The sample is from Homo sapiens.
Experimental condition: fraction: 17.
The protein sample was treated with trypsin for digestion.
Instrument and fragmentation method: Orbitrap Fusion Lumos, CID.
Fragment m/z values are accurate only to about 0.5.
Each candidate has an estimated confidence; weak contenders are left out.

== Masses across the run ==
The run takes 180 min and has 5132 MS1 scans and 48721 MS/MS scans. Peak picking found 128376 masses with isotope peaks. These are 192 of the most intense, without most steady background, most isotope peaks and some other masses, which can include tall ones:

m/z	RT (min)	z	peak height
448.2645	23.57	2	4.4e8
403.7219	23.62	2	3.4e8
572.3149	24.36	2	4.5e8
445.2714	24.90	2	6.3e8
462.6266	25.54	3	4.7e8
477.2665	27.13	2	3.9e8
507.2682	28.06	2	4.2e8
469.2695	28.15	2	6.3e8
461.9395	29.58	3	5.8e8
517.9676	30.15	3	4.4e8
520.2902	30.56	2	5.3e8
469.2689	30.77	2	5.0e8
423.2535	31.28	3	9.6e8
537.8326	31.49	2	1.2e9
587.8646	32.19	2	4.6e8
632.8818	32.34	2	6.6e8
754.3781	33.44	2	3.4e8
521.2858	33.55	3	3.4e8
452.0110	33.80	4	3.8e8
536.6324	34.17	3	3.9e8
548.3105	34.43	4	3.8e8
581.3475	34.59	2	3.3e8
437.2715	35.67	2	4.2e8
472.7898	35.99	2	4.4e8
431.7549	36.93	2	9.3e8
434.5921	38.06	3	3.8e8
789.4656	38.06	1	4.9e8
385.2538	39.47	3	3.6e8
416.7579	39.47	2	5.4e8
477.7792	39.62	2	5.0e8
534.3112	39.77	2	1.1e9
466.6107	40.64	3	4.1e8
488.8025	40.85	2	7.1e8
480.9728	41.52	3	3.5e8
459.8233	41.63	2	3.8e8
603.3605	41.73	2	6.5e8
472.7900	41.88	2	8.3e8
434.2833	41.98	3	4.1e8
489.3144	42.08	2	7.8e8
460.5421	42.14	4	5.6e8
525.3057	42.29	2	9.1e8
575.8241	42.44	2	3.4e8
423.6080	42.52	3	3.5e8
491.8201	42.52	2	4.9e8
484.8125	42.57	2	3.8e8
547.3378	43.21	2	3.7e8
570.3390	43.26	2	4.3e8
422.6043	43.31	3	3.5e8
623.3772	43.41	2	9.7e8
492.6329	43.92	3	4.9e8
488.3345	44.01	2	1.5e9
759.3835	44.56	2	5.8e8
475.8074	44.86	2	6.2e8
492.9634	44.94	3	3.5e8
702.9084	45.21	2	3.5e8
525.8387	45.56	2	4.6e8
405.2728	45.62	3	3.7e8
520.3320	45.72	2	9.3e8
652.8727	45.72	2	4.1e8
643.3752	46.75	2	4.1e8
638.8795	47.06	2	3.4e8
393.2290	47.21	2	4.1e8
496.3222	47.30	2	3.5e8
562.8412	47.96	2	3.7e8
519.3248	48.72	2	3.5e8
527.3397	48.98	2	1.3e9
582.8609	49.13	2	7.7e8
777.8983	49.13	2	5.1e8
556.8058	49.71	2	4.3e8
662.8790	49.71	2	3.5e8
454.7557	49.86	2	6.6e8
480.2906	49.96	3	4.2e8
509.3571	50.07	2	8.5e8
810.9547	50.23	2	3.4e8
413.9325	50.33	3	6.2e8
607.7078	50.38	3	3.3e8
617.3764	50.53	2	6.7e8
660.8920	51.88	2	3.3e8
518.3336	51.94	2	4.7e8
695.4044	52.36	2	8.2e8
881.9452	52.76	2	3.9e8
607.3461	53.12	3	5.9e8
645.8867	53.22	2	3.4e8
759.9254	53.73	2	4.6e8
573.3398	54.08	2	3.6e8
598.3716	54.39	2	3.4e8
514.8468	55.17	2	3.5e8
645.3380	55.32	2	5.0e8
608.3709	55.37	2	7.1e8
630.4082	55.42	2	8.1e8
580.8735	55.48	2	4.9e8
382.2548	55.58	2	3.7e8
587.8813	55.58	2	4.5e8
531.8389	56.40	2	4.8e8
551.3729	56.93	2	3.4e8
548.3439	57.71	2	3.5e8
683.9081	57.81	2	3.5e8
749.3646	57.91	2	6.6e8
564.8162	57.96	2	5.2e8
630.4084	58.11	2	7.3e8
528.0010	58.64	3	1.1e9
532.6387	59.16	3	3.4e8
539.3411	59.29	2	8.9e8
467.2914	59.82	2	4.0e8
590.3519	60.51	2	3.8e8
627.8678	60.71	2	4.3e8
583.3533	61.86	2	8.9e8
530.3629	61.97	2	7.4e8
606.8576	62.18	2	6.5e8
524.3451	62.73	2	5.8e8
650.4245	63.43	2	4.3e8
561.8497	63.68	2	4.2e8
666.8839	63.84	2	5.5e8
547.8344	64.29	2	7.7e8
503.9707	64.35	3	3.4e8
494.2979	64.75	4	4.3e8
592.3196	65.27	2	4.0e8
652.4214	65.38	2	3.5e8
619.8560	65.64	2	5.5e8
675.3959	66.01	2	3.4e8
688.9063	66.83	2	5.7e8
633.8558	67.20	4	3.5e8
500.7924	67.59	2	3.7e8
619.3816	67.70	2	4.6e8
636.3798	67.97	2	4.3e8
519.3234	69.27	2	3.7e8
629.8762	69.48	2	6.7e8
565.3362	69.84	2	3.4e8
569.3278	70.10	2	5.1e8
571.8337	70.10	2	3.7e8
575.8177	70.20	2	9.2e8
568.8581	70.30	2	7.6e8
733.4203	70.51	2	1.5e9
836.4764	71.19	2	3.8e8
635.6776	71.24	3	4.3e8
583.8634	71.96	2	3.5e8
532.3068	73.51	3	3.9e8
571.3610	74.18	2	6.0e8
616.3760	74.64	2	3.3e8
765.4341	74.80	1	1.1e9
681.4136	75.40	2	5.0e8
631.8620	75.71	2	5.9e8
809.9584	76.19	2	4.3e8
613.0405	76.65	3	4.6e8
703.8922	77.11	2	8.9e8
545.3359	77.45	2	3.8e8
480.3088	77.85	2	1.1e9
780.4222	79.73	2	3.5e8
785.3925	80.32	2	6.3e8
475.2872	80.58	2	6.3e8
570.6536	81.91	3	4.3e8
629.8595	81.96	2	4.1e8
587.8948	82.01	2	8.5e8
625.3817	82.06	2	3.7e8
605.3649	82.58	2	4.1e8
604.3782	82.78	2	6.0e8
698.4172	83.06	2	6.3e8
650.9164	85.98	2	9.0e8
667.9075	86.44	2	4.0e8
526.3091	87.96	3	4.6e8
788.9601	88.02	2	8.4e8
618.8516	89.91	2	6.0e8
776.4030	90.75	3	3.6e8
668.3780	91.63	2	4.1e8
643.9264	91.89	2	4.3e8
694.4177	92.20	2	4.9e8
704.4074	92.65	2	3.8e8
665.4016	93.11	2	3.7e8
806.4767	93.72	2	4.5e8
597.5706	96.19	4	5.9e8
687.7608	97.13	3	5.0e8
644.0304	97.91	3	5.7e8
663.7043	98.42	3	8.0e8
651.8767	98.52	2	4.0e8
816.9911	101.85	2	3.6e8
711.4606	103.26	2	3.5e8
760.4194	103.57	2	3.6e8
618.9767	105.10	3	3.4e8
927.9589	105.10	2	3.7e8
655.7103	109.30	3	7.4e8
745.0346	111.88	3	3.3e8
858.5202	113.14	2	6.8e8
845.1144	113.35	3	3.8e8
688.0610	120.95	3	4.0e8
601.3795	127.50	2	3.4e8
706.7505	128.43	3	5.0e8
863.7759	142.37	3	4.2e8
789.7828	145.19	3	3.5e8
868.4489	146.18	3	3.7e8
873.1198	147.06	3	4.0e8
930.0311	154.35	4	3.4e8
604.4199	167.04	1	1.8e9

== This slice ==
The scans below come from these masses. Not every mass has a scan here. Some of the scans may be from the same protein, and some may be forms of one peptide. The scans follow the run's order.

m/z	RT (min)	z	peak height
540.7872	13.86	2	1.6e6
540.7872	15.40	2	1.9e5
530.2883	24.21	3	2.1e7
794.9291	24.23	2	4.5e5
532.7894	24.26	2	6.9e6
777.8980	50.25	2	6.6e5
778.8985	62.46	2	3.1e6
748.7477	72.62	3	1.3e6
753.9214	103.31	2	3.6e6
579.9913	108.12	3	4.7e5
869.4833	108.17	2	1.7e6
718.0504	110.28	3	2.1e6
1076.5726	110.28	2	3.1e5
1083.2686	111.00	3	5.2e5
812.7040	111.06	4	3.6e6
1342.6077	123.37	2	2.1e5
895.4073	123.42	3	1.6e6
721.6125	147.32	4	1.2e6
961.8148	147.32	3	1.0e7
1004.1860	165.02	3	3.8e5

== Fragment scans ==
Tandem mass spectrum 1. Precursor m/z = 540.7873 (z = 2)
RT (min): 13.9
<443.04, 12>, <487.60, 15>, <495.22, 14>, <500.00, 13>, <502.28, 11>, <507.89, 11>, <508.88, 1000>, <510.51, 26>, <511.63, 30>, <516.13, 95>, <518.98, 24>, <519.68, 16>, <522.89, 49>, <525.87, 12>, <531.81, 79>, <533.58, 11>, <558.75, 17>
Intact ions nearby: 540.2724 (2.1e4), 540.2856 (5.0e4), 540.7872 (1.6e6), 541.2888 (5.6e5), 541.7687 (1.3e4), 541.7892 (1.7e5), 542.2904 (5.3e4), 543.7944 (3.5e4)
Annotation: parent-H2O++ = 531.81
Peptide call: (tmt)-NVGM(ox)GTTR (90%)

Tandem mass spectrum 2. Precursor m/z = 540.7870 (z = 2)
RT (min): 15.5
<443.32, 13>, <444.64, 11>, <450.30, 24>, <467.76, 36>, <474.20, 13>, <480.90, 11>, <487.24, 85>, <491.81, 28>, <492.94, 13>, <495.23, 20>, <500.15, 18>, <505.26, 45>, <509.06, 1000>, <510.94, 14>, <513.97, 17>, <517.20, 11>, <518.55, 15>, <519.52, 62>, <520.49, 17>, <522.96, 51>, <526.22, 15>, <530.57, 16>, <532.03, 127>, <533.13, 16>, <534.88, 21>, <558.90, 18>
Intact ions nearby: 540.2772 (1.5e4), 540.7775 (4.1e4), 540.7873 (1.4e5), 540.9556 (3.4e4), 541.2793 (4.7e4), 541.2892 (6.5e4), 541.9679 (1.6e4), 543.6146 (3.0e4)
Annotation: parent-H2O++ = 532.03
Peptide call: (tmt)-NVGM(ox)GTTR (90%)

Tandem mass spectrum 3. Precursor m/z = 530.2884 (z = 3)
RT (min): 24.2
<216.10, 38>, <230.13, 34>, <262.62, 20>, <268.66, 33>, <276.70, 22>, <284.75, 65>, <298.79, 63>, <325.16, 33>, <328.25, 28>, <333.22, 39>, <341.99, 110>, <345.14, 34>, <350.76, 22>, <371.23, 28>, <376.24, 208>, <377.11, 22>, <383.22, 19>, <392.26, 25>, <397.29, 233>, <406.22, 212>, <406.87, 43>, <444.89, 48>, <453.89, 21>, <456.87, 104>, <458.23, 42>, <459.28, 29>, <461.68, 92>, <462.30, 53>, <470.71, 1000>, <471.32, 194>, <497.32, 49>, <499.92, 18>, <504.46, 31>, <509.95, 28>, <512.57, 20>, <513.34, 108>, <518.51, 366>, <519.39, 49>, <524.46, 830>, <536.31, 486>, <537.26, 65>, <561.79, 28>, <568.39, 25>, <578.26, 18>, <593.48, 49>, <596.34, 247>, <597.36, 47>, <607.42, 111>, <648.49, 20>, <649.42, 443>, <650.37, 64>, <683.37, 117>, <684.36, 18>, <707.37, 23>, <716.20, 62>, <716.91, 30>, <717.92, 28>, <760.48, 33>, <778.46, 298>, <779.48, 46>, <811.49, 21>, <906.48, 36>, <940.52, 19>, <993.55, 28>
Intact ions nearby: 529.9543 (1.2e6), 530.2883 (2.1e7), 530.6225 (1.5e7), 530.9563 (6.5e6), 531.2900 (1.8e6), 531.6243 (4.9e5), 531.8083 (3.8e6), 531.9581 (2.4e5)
Annotation: y2++ = 268.66; y3++ = 325.16; b4++ = 341.99; y1 = 376.24; y1 M+1 = 377.11; b5-H2O++ = 397.29; b5++ = 406.22; y5++ = 453.89; b6-H2O++ = 461.68; b6++ = 470.71; y6++ = 497.32; b7-H2O++ = 518.51; parent-H2O+++ = 524.46; y2 = 536.31; y2 M+1 = 537.26; a3 = 568.39; b3 = 596.34; b3 M+1 = 597.36; b8++ or y8-H2O++ = 607.42; y3 = 649.42; y3 M+1 = 650.37; b4 = 683.37; b4 M+1 = 684.36; y4 = 778.46; y4 M+1 = 779.48; b5 = 811.49; y5 = 906.48; b6 = 940.52; y6 = 993.55
Peptide call: (tmt)-QTHSQELC(cam)K(tmt) (99%)

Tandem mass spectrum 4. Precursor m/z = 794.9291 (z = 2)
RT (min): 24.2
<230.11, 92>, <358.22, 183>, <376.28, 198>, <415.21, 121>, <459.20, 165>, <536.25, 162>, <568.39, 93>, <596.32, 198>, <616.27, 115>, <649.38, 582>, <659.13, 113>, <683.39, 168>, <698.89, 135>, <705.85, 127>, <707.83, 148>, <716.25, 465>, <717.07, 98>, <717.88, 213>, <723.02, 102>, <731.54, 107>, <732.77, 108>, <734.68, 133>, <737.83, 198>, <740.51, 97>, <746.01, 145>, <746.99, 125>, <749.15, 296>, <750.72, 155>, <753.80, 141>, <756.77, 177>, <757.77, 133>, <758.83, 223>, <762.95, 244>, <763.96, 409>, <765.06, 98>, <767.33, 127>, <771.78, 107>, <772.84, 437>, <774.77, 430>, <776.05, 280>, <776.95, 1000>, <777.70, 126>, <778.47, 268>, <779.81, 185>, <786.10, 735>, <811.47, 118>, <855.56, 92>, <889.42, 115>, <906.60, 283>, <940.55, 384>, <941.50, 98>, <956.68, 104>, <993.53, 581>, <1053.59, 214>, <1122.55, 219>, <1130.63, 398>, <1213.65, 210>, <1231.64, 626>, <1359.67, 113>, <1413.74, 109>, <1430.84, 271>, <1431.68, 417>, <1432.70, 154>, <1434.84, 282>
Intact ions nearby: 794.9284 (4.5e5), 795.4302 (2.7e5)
The same neutral mass as scan 3, in a different charge state and at about the same time. Recurring here: scan 3's b5, b6, y1, y2, y3, y4, y5 and y6.
Annotation: b1 = 358.22; y1 = 376.28; b2 = 459.20; y2 = 536.25; a3 = 568.39; b3 = 596.32; y8++ = 616.27; y3 = 649.38; b4 = 683.39; y4 = 778.47; parent-H2O++ = 786.10; b5 = 811.47; y5 = 906.60; b6 = 940.55; b6 M+1 = 941.50; y6 = 993.53; b7 = 1053.59; y7 = 1130.63; b8 = 1213.65; y8 = 1231.64
Peptide call: (tmt)-QTHSQELC(cam)K(tmt) (99%)

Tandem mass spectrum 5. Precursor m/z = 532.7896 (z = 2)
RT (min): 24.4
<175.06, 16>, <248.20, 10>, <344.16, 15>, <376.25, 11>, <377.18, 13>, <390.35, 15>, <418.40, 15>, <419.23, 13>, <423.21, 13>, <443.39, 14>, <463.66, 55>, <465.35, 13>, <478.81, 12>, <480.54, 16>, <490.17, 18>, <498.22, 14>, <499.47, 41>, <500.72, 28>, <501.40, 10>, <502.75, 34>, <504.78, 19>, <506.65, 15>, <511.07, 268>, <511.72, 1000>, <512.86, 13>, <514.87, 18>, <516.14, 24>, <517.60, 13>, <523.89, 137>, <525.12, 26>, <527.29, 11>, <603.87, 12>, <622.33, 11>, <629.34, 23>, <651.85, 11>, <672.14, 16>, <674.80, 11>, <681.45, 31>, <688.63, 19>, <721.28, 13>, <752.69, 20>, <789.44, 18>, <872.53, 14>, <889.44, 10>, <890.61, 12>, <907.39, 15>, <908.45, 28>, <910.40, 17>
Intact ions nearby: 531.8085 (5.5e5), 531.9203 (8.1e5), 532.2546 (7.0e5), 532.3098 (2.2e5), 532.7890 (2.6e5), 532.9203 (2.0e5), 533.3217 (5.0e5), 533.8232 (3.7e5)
Annotation: parent-H2O++ = 523.89
Peptide call: (tmt)-NVGMGTTR (90%)

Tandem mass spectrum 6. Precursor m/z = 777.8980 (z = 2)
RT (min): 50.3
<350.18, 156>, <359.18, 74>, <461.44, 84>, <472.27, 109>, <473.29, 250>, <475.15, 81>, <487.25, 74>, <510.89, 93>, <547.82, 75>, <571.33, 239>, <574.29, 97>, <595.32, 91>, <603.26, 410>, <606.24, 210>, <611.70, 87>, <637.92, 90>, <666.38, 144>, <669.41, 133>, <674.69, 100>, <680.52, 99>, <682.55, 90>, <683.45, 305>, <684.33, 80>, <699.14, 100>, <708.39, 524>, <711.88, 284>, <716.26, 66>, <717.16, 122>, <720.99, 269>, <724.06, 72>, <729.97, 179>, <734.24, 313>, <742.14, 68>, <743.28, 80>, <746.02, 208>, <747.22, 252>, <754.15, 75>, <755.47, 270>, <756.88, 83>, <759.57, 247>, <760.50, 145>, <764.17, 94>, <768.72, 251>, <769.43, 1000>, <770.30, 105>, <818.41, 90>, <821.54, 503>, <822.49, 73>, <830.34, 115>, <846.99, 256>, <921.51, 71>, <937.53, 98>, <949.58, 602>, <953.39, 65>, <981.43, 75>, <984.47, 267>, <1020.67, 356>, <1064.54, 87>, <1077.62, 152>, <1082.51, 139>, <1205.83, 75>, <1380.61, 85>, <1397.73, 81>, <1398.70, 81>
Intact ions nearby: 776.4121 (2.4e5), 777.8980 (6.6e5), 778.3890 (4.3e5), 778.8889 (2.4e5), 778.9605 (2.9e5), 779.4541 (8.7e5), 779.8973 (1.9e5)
Annotation: b2 = 487.25; y4 = 606.24; b4 = 747.22; parent-H2O++ = 768.72; a6 = 921.51; b6 = 949.58; b7 = 1077.62; b9 = 1380.61
Peptide call: (tmt)-QEIM(ox)SDQRFR (99%)

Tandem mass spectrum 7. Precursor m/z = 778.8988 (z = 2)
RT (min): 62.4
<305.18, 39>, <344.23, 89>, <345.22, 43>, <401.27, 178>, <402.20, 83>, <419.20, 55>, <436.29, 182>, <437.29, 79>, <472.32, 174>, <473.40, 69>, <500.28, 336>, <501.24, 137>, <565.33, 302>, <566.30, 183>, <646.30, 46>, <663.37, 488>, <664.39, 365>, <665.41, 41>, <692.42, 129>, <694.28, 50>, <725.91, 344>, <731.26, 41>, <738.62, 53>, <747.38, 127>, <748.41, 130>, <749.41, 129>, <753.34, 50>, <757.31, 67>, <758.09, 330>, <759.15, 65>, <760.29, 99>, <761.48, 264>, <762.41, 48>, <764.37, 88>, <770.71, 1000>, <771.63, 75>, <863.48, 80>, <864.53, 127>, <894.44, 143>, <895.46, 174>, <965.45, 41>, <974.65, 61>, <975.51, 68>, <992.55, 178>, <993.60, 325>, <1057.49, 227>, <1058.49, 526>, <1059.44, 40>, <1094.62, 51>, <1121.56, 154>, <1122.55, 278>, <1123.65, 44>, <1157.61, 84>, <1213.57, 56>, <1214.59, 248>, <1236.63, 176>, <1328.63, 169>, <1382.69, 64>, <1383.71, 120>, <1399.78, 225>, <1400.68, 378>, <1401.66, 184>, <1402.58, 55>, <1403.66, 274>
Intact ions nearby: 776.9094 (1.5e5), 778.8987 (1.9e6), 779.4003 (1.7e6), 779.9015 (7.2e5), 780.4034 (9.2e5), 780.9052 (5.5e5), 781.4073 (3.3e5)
Annotation: y2-NH3 = 305.18; b1 = 344.23; b2 = 401.27; y3-NH3 = 419.20; y3 = 436.29; a3 = 472.32; b3 = 500.28; b3 M+1 = 501.24; y4 = 565.33; b4-NH3 = 646.30; b4 = 663.37; y5 = 694.28; y6-NH3 = 764.37; b6 = 863.48; y7 = 894.44; b7-H2O = 974.65; b7-NH3 = 975.51; b7 = 992.55; y8 = 1057.49; b8 = 1121.56; y10 = 1213.57; b10 = 1382.69
Peptide call: (tmt)-NGVYISEENFR (99%)

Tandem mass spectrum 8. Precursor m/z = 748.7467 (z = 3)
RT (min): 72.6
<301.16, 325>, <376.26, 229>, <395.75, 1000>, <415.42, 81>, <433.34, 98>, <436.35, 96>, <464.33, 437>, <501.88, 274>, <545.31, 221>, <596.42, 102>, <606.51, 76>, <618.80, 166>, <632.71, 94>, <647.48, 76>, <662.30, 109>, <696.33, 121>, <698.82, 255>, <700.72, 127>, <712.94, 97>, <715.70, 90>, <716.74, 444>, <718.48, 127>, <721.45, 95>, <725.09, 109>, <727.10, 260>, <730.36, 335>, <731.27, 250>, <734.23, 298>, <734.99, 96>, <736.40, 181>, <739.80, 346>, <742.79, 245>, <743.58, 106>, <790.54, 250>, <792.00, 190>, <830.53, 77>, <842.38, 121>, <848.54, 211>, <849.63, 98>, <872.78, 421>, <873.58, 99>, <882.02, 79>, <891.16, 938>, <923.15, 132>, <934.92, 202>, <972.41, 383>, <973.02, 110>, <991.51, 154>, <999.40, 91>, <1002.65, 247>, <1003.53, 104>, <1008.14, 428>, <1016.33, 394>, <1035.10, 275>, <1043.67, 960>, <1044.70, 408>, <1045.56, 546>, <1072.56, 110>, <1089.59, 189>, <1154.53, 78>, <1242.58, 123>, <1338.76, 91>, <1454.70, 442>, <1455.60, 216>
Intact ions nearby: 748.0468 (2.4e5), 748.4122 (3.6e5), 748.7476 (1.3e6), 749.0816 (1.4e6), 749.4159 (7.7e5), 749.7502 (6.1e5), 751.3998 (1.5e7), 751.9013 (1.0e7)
Annotation: b1 = 301.16; y1 = 376.26; y3++ = 395.75; a2 = 436.35; b2 = 464.33; y5++ = 501.88; y6++ = 545.31; y7++ = 618.80; b4 = 662.30; y8++ = 698.82; parent-H2O+++ = 742.79; y3 = 790.54; y10++ = 792.00; b6-H2O = 830.53; y11++ = 842.38; b6 = 848.54; b6 M+1 = 849.63; y12-H2O++ = 882.02; y12++ = 891.16; b13++ = 934.92; y13++ = 972.41; y5 = 1002.65; y5 M+1 = 1003.53; y6 = 1089.59; b9 = 1242.58; b11 = 1454.70; b11 M+1 = 1455.60
Peptide call: (tmt)-AYPTSVC(cam)FSPDGK(tmt)K(tmt) (99%)

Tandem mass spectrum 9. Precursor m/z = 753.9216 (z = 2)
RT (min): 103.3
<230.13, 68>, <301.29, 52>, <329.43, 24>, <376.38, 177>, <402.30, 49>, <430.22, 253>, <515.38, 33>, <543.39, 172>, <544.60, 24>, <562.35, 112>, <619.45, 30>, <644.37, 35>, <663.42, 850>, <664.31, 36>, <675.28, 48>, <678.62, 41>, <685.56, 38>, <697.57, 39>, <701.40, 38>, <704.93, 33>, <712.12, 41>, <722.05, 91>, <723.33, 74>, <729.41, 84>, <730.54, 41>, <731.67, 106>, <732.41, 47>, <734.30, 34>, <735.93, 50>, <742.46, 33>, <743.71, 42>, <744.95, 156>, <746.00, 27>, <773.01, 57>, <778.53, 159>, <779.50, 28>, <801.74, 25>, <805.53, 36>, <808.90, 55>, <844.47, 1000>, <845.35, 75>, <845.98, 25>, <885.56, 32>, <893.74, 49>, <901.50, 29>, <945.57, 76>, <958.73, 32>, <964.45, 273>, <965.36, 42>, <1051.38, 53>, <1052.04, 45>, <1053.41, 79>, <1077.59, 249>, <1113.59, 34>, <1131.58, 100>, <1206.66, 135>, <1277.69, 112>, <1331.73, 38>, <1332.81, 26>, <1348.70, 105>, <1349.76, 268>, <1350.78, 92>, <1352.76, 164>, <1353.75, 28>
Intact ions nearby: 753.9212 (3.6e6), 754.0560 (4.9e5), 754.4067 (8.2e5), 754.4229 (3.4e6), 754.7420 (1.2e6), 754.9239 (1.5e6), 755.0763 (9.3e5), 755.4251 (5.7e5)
Annotation: b1 = 301.29; y1 = 376.38; a2 = 402.30; b2 = 430.22; a3 = 515.38; b3 = 543.39; y2 = 562.35; y3 = 663.42; y3 M+1 = 664.31; a4 = 701.40; b4 = 729.41; b4 M+1 = 730.54; parent-H2O++ = 744.95; y4 = 778.53; y4 M+1 = 779.50; b5 = 844.47; b5 M+1 = 845.35; b6 = 945.57; y5 = 964.45; y5 M+1 = 965.36; y6 = 1077.59; b7-H2O = 1113.59; b7 = 1131.58; y7 = 1206.66
Peptide call: (tmt)-AELWDTWK(tmt) (99%)

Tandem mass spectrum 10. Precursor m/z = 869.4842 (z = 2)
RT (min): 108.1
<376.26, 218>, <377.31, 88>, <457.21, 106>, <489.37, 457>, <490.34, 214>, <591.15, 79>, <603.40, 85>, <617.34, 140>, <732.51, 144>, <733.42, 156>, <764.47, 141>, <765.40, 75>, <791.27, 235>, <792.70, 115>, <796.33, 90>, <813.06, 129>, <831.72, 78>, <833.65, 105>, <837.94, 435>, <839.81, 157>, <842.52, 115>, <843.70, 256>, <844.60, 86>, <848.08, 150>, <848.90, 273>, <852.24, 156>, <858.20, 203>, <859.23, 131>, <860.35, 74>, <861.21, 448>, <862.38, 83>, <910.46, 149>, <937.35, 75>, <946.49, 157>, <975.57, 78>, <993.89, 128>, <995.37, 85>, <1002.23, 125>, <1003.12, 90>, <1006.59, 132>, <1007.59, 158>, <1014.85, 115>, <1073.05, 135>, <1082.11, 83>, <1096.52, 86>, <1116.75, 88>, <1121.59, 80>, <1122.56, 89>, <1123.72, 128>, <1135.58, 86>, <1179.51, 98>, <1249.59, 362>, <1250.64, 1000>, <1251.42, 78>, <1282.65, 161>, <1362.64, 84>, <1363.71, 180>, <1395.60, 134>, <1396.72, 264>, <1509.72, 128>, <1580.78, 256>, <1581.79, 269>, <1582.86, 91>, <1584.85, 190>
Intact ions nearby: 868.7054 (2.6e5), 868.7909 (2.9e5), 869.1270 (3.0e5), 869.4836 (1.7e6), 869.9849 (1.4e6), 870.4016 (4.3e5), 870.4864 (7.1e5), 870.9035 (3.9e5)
Annotation: y1 = 376.26; b2 = 457.21; y2 = 489.37; b3 = 617.34; y4 = 732.51; b4 = 764.47; b4 M+1 = 765.40; b6 = 1006.59; y7 = 1121.59; b8 = 1249.59; b9 = 1362.64; y9 = 1395.60
Peptide call: (tmt)-LNC(cam)FLEQDLK(tmt) (99%)

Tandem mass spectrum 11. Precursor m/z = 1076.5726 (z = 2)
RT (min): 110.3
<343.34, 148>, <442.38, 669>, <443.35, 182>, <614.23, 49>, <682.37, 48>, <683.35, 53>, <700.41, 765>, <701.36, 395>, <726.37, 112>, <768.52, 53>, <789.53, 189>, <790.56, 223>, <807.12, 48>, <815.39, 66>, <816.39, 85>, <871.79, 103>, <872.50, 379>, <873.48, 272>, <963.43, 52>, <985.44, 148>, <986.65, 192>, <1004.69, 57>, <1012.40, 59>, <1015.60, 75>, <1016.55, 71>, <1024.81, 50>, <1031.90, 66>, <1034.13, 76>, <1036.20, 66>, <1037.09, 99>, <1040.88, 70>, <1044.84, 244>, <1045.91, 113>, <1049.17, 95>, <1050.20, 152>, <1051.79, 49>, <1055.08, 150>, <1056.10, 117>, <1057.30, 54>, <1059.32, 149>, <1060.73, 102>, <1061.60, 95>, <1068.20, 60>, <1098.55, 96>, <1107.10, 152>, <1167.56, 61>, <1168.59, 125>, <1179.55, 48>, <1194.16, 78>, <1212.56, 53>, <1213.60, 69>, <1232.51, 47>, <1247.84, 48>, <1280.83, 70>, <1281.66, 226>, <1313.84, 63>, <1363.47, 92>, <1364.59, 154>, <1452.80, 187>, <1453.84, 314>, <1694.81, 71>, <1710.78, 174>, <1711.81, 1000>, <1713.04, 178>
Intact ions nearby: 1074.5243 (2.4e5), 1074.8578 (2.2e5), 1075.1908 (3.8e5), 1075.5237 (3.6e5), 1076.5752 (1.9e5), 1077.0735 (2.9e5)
Annotation: b1 = 343.34; b2 = 442.38; b2 M+1 = 443.35; y6-NH3 = 683.35; y6 = 700.41; y6 M+1 = 701.36; b5 = 789.53; y7 = 815.39; y8 = 872.50; y8 M+1 = 873.48; y9 = 985.44; y10 = 1098.55; b8 = 1167.56; y11 = 1212.56; b9 = 1280.83; b11 = 1452.80; y15 = 1710.78
Peptide call: (tmt)-IVPHIC(triox)NLLGDPNSQVR (90%)

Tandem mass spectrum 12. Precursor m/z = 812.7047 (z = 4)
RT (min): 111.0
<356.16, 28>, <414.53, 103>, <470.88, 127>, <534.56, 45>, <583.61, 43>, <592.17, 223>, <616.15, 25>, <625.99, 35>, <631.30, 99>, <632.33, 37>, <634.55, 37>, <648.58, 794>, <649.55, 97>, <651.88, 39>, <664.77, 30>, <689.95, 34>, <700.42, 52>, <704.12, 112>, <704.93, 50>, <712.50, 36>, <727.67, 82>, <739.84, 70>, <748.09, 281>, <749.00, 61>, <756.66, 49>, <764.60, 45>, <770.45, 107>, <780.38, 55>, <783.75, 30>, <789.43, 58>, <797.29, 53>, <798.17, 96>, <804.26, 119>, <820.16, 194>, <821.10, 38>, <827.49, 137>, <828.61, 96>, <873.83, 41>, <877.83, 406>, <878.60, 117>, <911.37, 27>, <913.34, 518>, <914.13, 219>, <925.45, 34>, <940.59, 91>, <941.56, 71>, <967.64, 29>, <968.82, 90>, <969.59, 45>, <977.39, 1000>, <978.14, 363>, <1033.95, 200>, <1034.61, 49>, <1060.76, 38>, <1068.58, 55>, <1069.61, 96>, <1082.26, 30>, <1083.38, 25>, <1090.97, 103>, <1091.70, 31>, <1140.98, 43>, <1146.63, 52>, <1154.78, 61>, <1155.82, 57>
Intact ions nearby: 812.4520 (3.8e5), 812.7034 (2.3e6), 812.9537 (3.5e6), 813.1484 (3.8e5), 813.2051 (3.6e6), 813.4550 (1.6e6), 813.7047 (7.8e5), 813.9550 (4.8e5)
Annotation: b6++ = 414.53; b7++ = 470.88; b4 = 631.30; b4 M+1 = 632.33; b10++ = 648.58; y15+++ = 727.67; b12++ = 748.09; y16+++ = 770.45; y10++ = 820.16; b6 = 827.49; y11++ = 877.83; y12++ = 913.34; b7 = 940.59; y4 = 967.64; y13++ = 977.39; y14++ = 1033.95; y15++ or b18++ = 1090.97
Peptide call: (tmt)-ASENPVLQNIQADPTIVC(cam)TSFK(tmt)K(tmt) (99%)

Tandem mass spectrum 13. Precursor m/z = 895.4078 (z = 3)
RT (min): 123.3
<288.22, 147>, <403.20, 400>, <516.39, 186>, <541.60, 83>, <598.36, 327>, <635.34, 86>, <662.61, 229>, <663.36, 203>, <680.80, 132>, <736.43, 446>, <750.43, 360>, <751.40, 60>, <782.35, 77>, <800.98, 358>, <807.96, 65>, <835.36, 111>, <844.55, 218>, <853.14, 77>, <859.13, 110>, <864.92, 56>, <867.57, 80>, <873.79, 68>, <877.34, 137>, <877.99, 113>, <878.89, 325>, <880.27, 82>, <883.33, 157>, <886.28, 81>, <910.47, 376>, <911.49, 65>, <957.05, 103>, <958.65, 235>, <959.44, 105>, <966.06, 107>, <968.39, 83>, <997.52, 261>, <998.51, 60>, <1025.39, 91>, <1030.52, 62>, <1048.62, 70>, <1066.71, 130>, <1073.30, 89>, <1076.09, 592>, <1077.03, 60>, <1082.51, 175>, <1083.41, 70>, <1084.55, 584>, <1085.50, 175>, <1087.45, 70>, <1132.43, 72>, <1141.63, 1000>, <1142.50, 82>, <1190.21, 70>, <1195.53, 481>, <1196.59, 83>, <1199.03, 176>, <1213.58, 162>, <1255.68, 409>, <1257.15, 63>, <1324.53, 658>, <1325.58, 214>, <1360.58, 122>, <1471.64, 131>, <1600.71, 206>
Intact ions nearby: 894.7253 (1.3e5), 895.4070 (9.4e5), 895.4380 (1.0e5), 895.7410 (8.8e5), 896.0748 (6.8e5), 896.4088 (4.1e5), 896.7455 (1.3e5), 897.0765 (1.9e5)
Annotation: y2 = 288.22; y3 = 403.20; y4 = 516.39; b8++ or y10-H2O++ = 598.36; b3 = 635.34; y5 = 663.36; y11++ = 680.80; b10++ = 736.43; y6 or b4 = 750.43; b11++ = 800.98; b12-H2O++ = 835.36; b12++ = 844.55; b13-H2O++ or y15-H2O++ = 878.89; y7 or b5 = 910.47; y16++ or b14++ = 968.39; y8 = 997.52; y8 M+1 = 998.51; b6 or y17++ = 1025.39; b16-H2O++ = 1076.09; b7 = 1082.51; b7 M+1 = 1083.41; y9 = 1084.55; y9 M+1 = 1085.50; b17-H2O++ = 1132.43; b17++ = 1141.63; b18-H2O++ = 1190.21; b8 = 1195.53; b8 M+1 = 1196.59; b18++ = 1199.03; y10 = 1213.58; b19++ = 1255.68; b9 = 1324.53; b9 M+1 = 1325.58; y11 = 1360.58; b10 = 1471.64; b11 = 1600.71
Peptide call: (tmt)-IYEDC(cam)DGLEFESSC(cam)SFIDLR (99%)

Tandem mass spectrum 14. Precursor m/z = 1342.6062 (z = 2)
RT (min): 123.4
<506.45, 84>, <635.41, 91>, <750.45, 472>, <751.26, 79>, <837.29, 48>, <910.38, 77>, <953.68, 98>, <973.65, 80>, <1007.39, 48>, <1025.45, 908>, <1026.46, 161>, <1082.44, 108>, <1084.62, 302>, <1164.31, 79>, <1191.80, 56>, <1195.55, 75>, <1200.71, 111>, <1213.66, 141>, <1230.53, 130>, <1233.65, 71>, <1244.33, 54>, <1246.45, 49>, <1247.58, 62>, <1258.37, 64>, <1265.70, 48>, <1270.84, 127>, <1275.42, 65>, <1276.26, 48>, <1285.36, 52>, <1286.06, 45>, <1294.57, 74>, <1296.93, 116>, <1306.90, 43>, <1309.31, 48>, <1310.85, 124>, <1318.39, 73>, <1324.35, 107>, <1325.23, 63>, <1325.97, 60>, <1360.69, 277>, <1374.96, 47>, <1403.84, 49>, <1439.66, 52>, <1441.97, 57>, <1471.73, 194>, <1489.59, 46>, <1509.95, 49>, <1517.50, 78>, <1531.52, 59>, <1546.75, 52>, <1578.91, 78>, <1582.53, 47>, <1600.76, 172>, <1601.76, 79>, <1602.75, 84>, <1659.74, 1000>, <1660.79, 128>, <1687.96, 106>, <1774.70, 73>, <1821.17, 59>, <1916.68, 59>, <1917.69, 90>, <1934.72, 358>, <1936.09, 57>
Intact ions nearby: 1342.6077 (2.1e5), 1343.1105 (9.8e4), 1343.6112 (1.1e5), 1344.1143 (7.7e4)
The same neutral mass as scan 13, in a different charge state and at about the same time. Shared peaks include that scan's b3, b7, b9, b10, b11, y9, y10 and y11.
Annotation: b2 = 506.45; b3 = 635.41; y6 or b4 = 750.45; b6-H2O = 1007.39; b6 = 1025.45; b6 M+1 = 1026.46; b7 = 1082.44; y9 = 1084.62; y10 = 1213.66; b9 = 1324.35; b9 M+1 = 1325.23; y11 = 1360.69; b10 = 1471.73; y12 = 1489.59; b11 = 1600.76; b11 M+1 = 1601.76; y14 = 1659.74; y14 M+1 = 1660.79; b12 = 1687.96; y16 or b14 = 1934.72
Peptide call: (tmt)-IYEDC(cam)DGLEFESSC(cam)SFIDLR (99%)

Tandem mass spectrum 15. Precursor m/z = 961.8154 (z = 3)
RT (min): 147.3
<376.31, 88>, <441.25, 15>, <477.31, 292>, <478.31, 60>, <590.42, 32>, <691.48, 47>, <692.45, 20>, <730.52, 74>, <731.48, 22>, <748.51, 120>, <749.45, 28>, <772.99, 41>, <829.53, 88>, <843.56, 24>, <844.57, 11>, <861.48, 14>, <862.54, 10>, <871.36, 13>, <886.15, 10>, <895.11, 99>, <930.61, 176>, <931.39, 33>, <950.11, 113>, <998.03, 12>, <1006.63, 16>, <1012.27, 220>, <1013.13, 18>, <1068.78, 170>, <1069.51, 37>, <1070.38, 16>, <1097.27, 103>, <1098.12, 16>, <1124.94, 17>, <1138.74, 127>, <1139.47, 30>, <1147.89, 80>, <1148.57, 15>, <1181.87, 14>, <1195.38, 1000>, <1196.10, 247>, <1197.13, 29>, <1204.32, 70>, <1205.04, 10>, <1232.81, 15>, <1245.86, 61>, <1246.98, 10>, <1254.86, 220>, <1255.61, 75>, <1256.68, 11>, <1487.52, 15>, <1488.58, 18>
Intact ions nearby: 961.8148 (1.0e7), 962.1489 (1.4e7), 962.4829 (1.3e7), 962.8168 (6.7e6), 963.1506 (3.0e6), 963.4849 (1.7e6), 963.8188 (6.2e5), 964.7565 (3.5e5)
Annotation: y1 = 376.31; y2 = 477.31; y2 M+1 = 478.31; y3 = 590.42; y4 = 691.48; y4 M+1 = 692.45; y5-H2O = 730.52; y5 = 748.51; y5 M+1 = 749.45; b11++ = 772.99; b12++ = 829.53; y6-H2O = 843.56; y6-H2O M+1 = 844.57; b13++ = 895.11; b14++ = 930.61; b15++ = 1012.27; b16++ = 1068.78; b17++ = 1097.27; b18-H2O++ = 1138.74; b18++ = 1147.89; b19-H2O++ = 1195.38; b19++ = 1204.32; b20++ = 1254.86
Peptide call: (tmt)-TDFYDQC(cam)NDVGLMAYLGTITK(tmt) (90%)

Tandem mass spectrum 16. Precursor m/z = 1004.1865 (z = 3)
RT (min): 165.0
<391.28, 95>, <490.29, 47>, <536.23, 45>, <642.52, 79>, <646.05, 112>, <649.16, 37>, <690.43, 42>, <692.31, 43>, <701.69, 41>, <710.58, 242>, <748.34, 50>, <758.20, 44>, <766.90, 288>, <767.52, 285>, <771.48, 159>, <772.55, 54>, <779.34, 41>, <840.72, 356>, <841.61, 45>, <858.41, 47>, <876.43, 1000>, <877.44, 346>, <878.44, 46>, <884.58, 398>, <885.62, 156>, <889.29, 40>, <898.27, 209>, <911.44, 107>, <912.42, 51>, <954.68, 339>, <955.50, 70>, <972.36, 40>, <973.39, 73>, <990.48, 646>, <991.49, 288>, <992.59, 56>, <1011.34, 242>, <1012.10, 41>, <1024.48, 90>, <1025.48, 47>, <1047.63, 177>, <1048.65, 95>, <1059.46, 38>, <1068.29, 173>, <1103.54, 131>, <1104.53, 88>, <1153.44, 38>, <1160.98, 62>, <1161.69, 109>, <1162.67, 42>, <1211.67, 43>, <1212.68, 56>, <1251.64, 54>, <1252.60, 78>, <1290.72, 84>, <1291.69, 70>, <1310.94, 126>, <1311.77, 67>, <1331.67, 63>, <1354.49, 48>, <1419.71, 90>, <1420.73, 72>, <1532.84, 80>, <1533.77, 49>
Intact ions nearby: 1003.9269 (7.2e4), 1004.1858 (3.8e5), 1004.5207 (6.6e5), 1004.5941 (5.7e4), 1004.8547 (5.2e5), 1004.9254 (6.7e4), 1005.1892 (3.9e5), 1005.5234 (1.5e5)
Annotation: y3 = 391.28; y4 = 490.29; b4 = 642.52; b9++ = 646.05; y6 = 692.31; b10++ = 710.58; b11++ = 766.90; b5 = 771.48; b5 M+1 = 772.55; y7 = 779.34; b12++ = 840.72; y8-H2O = 858.41; y8 = 876.43; y8 M+1 = 877.44; b6 = 884.58; b6 M+1 = 885.62; b13++ = 898.27; b14++ = 954.68; y9-H2O = 972.36; y9 = 990.48; y9 M+1 = 991.49; b15++ = 1011.34; b7 = 1047.63; b7 M+1 = 1048.65; b16++ = 1068.29; y10 = 1103.54; y10 M+1 = 1104.53; b8 = 1161.69; b8 M+1 = 1162.67; b9 = 1290.72; b9 M+1 = 1291.69; b21++ = 1310.94; y12 = 1331.67; b10 = 1419.71; b10 M+1 = 1420.73; b11 = 1532.84; b11 M+1 = 1533.77
Peptide call: (tmt)-VSLLEIYNEELFDLLNPSSDVSER (99%)

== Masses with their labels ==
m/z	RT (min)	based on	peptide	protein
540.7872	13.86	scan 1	(tmt)-NVGM(ox)GTTR	CLASP1
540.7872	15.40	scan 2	(tmt)-NVGM(ox)GTTR	CLASP1
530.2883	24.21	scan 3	(tmt)-QTHSQELC(cam)K(tmt)	KIF11
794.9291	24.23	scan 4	(tmt)-QTHSQELC(cam)K(tmt)	KIF11
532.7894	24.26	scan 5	(tmt)-NVGMGTTR	CLASP1
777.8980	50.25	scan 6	(tmt)-QEIM(ox)SDQRFR	ESF1
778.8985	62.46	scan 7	(tmt)-NGVYISEENFR	KIF11
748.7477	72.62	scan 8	(tmt)-AYPTSVC(cam)FSPDGK(tmt)K(tmt)	PPWD1
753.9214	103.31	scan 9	(tmt)-AELWDTWK(tmt)	NOC4L
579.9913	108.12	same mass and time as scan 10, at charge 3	(tmt)-LNC(cam)FLEQDLK(tmt)	KIF11
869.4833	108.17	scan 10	(tmt)-LNC(cam)FLEQDLK(tmt)	KIF11
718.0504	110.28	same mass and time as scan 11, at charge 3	(tmt)-IVPHIC(triox)NLLGDPNSQVR	CLASP1
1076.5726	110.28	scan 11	(tmt)-IVPHIC(triox)NLLGDPNSQVR	CLASP1
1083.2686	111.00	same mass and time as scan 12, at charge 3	(tmt)-ASENPVLQNIQADPTIVC(cam)TSFK(tmt)K(tmt)	PPWD1
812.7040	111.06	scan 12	(tmt)-ASENPVLQNIQADPTIVC(cam)TSFK(tmt)K(tmt)	PPWD1
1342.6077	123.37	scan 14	(tmt)-IYEDC(cam)DGLEFESSC(cam)SFIDLR	ESF1
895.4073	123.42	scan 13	(tmt)-IYEDC(cam)DGLEFESSC(cam)SFIDLR	ESF1
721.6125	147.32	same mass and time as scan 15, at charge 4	(tmt)-TDFYDQC(cam)NDVGLMAYLGTITK(tmt)	COPS6
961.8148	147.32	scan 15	(tmt)-TDFYDQC(cam)NDVGLMAYLGTITK(tmt)	COPS6
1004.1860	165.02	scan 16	(tmt)-VSLLEIYNEELFDLLNPSSDVSER	KIF11

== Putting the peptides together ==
- Scans 1, 2, 5 and 11: 2 peptides of CLIP-associating protein 1 (CLASP1, Q7Z460). These scans cover residues 168-184 and 269-276 of its 1538 residues.
- Scans 3, 4, 7, 10 and 16: 4 peptides of Kinesin-like protein KIF11 (KIF11, P52732). These scans cover residues 158-181, 396-406, 716-724 and 909-918 of its 1056 residues.
- Scans 6, 13 and 14: 2 peptides of ESF1 homolog (ESF1, Q9H501). These scans cover residues 5-14 and 449-468 of its 851 residues.
- Scans 8 and 12: 2 peptides of Peptidylprolyl isomerase domain and WD repeat-containing protein 1 (PPWD1, Q96BP3). These scans cover residues 281-294 and 423-445 of its 646 residues.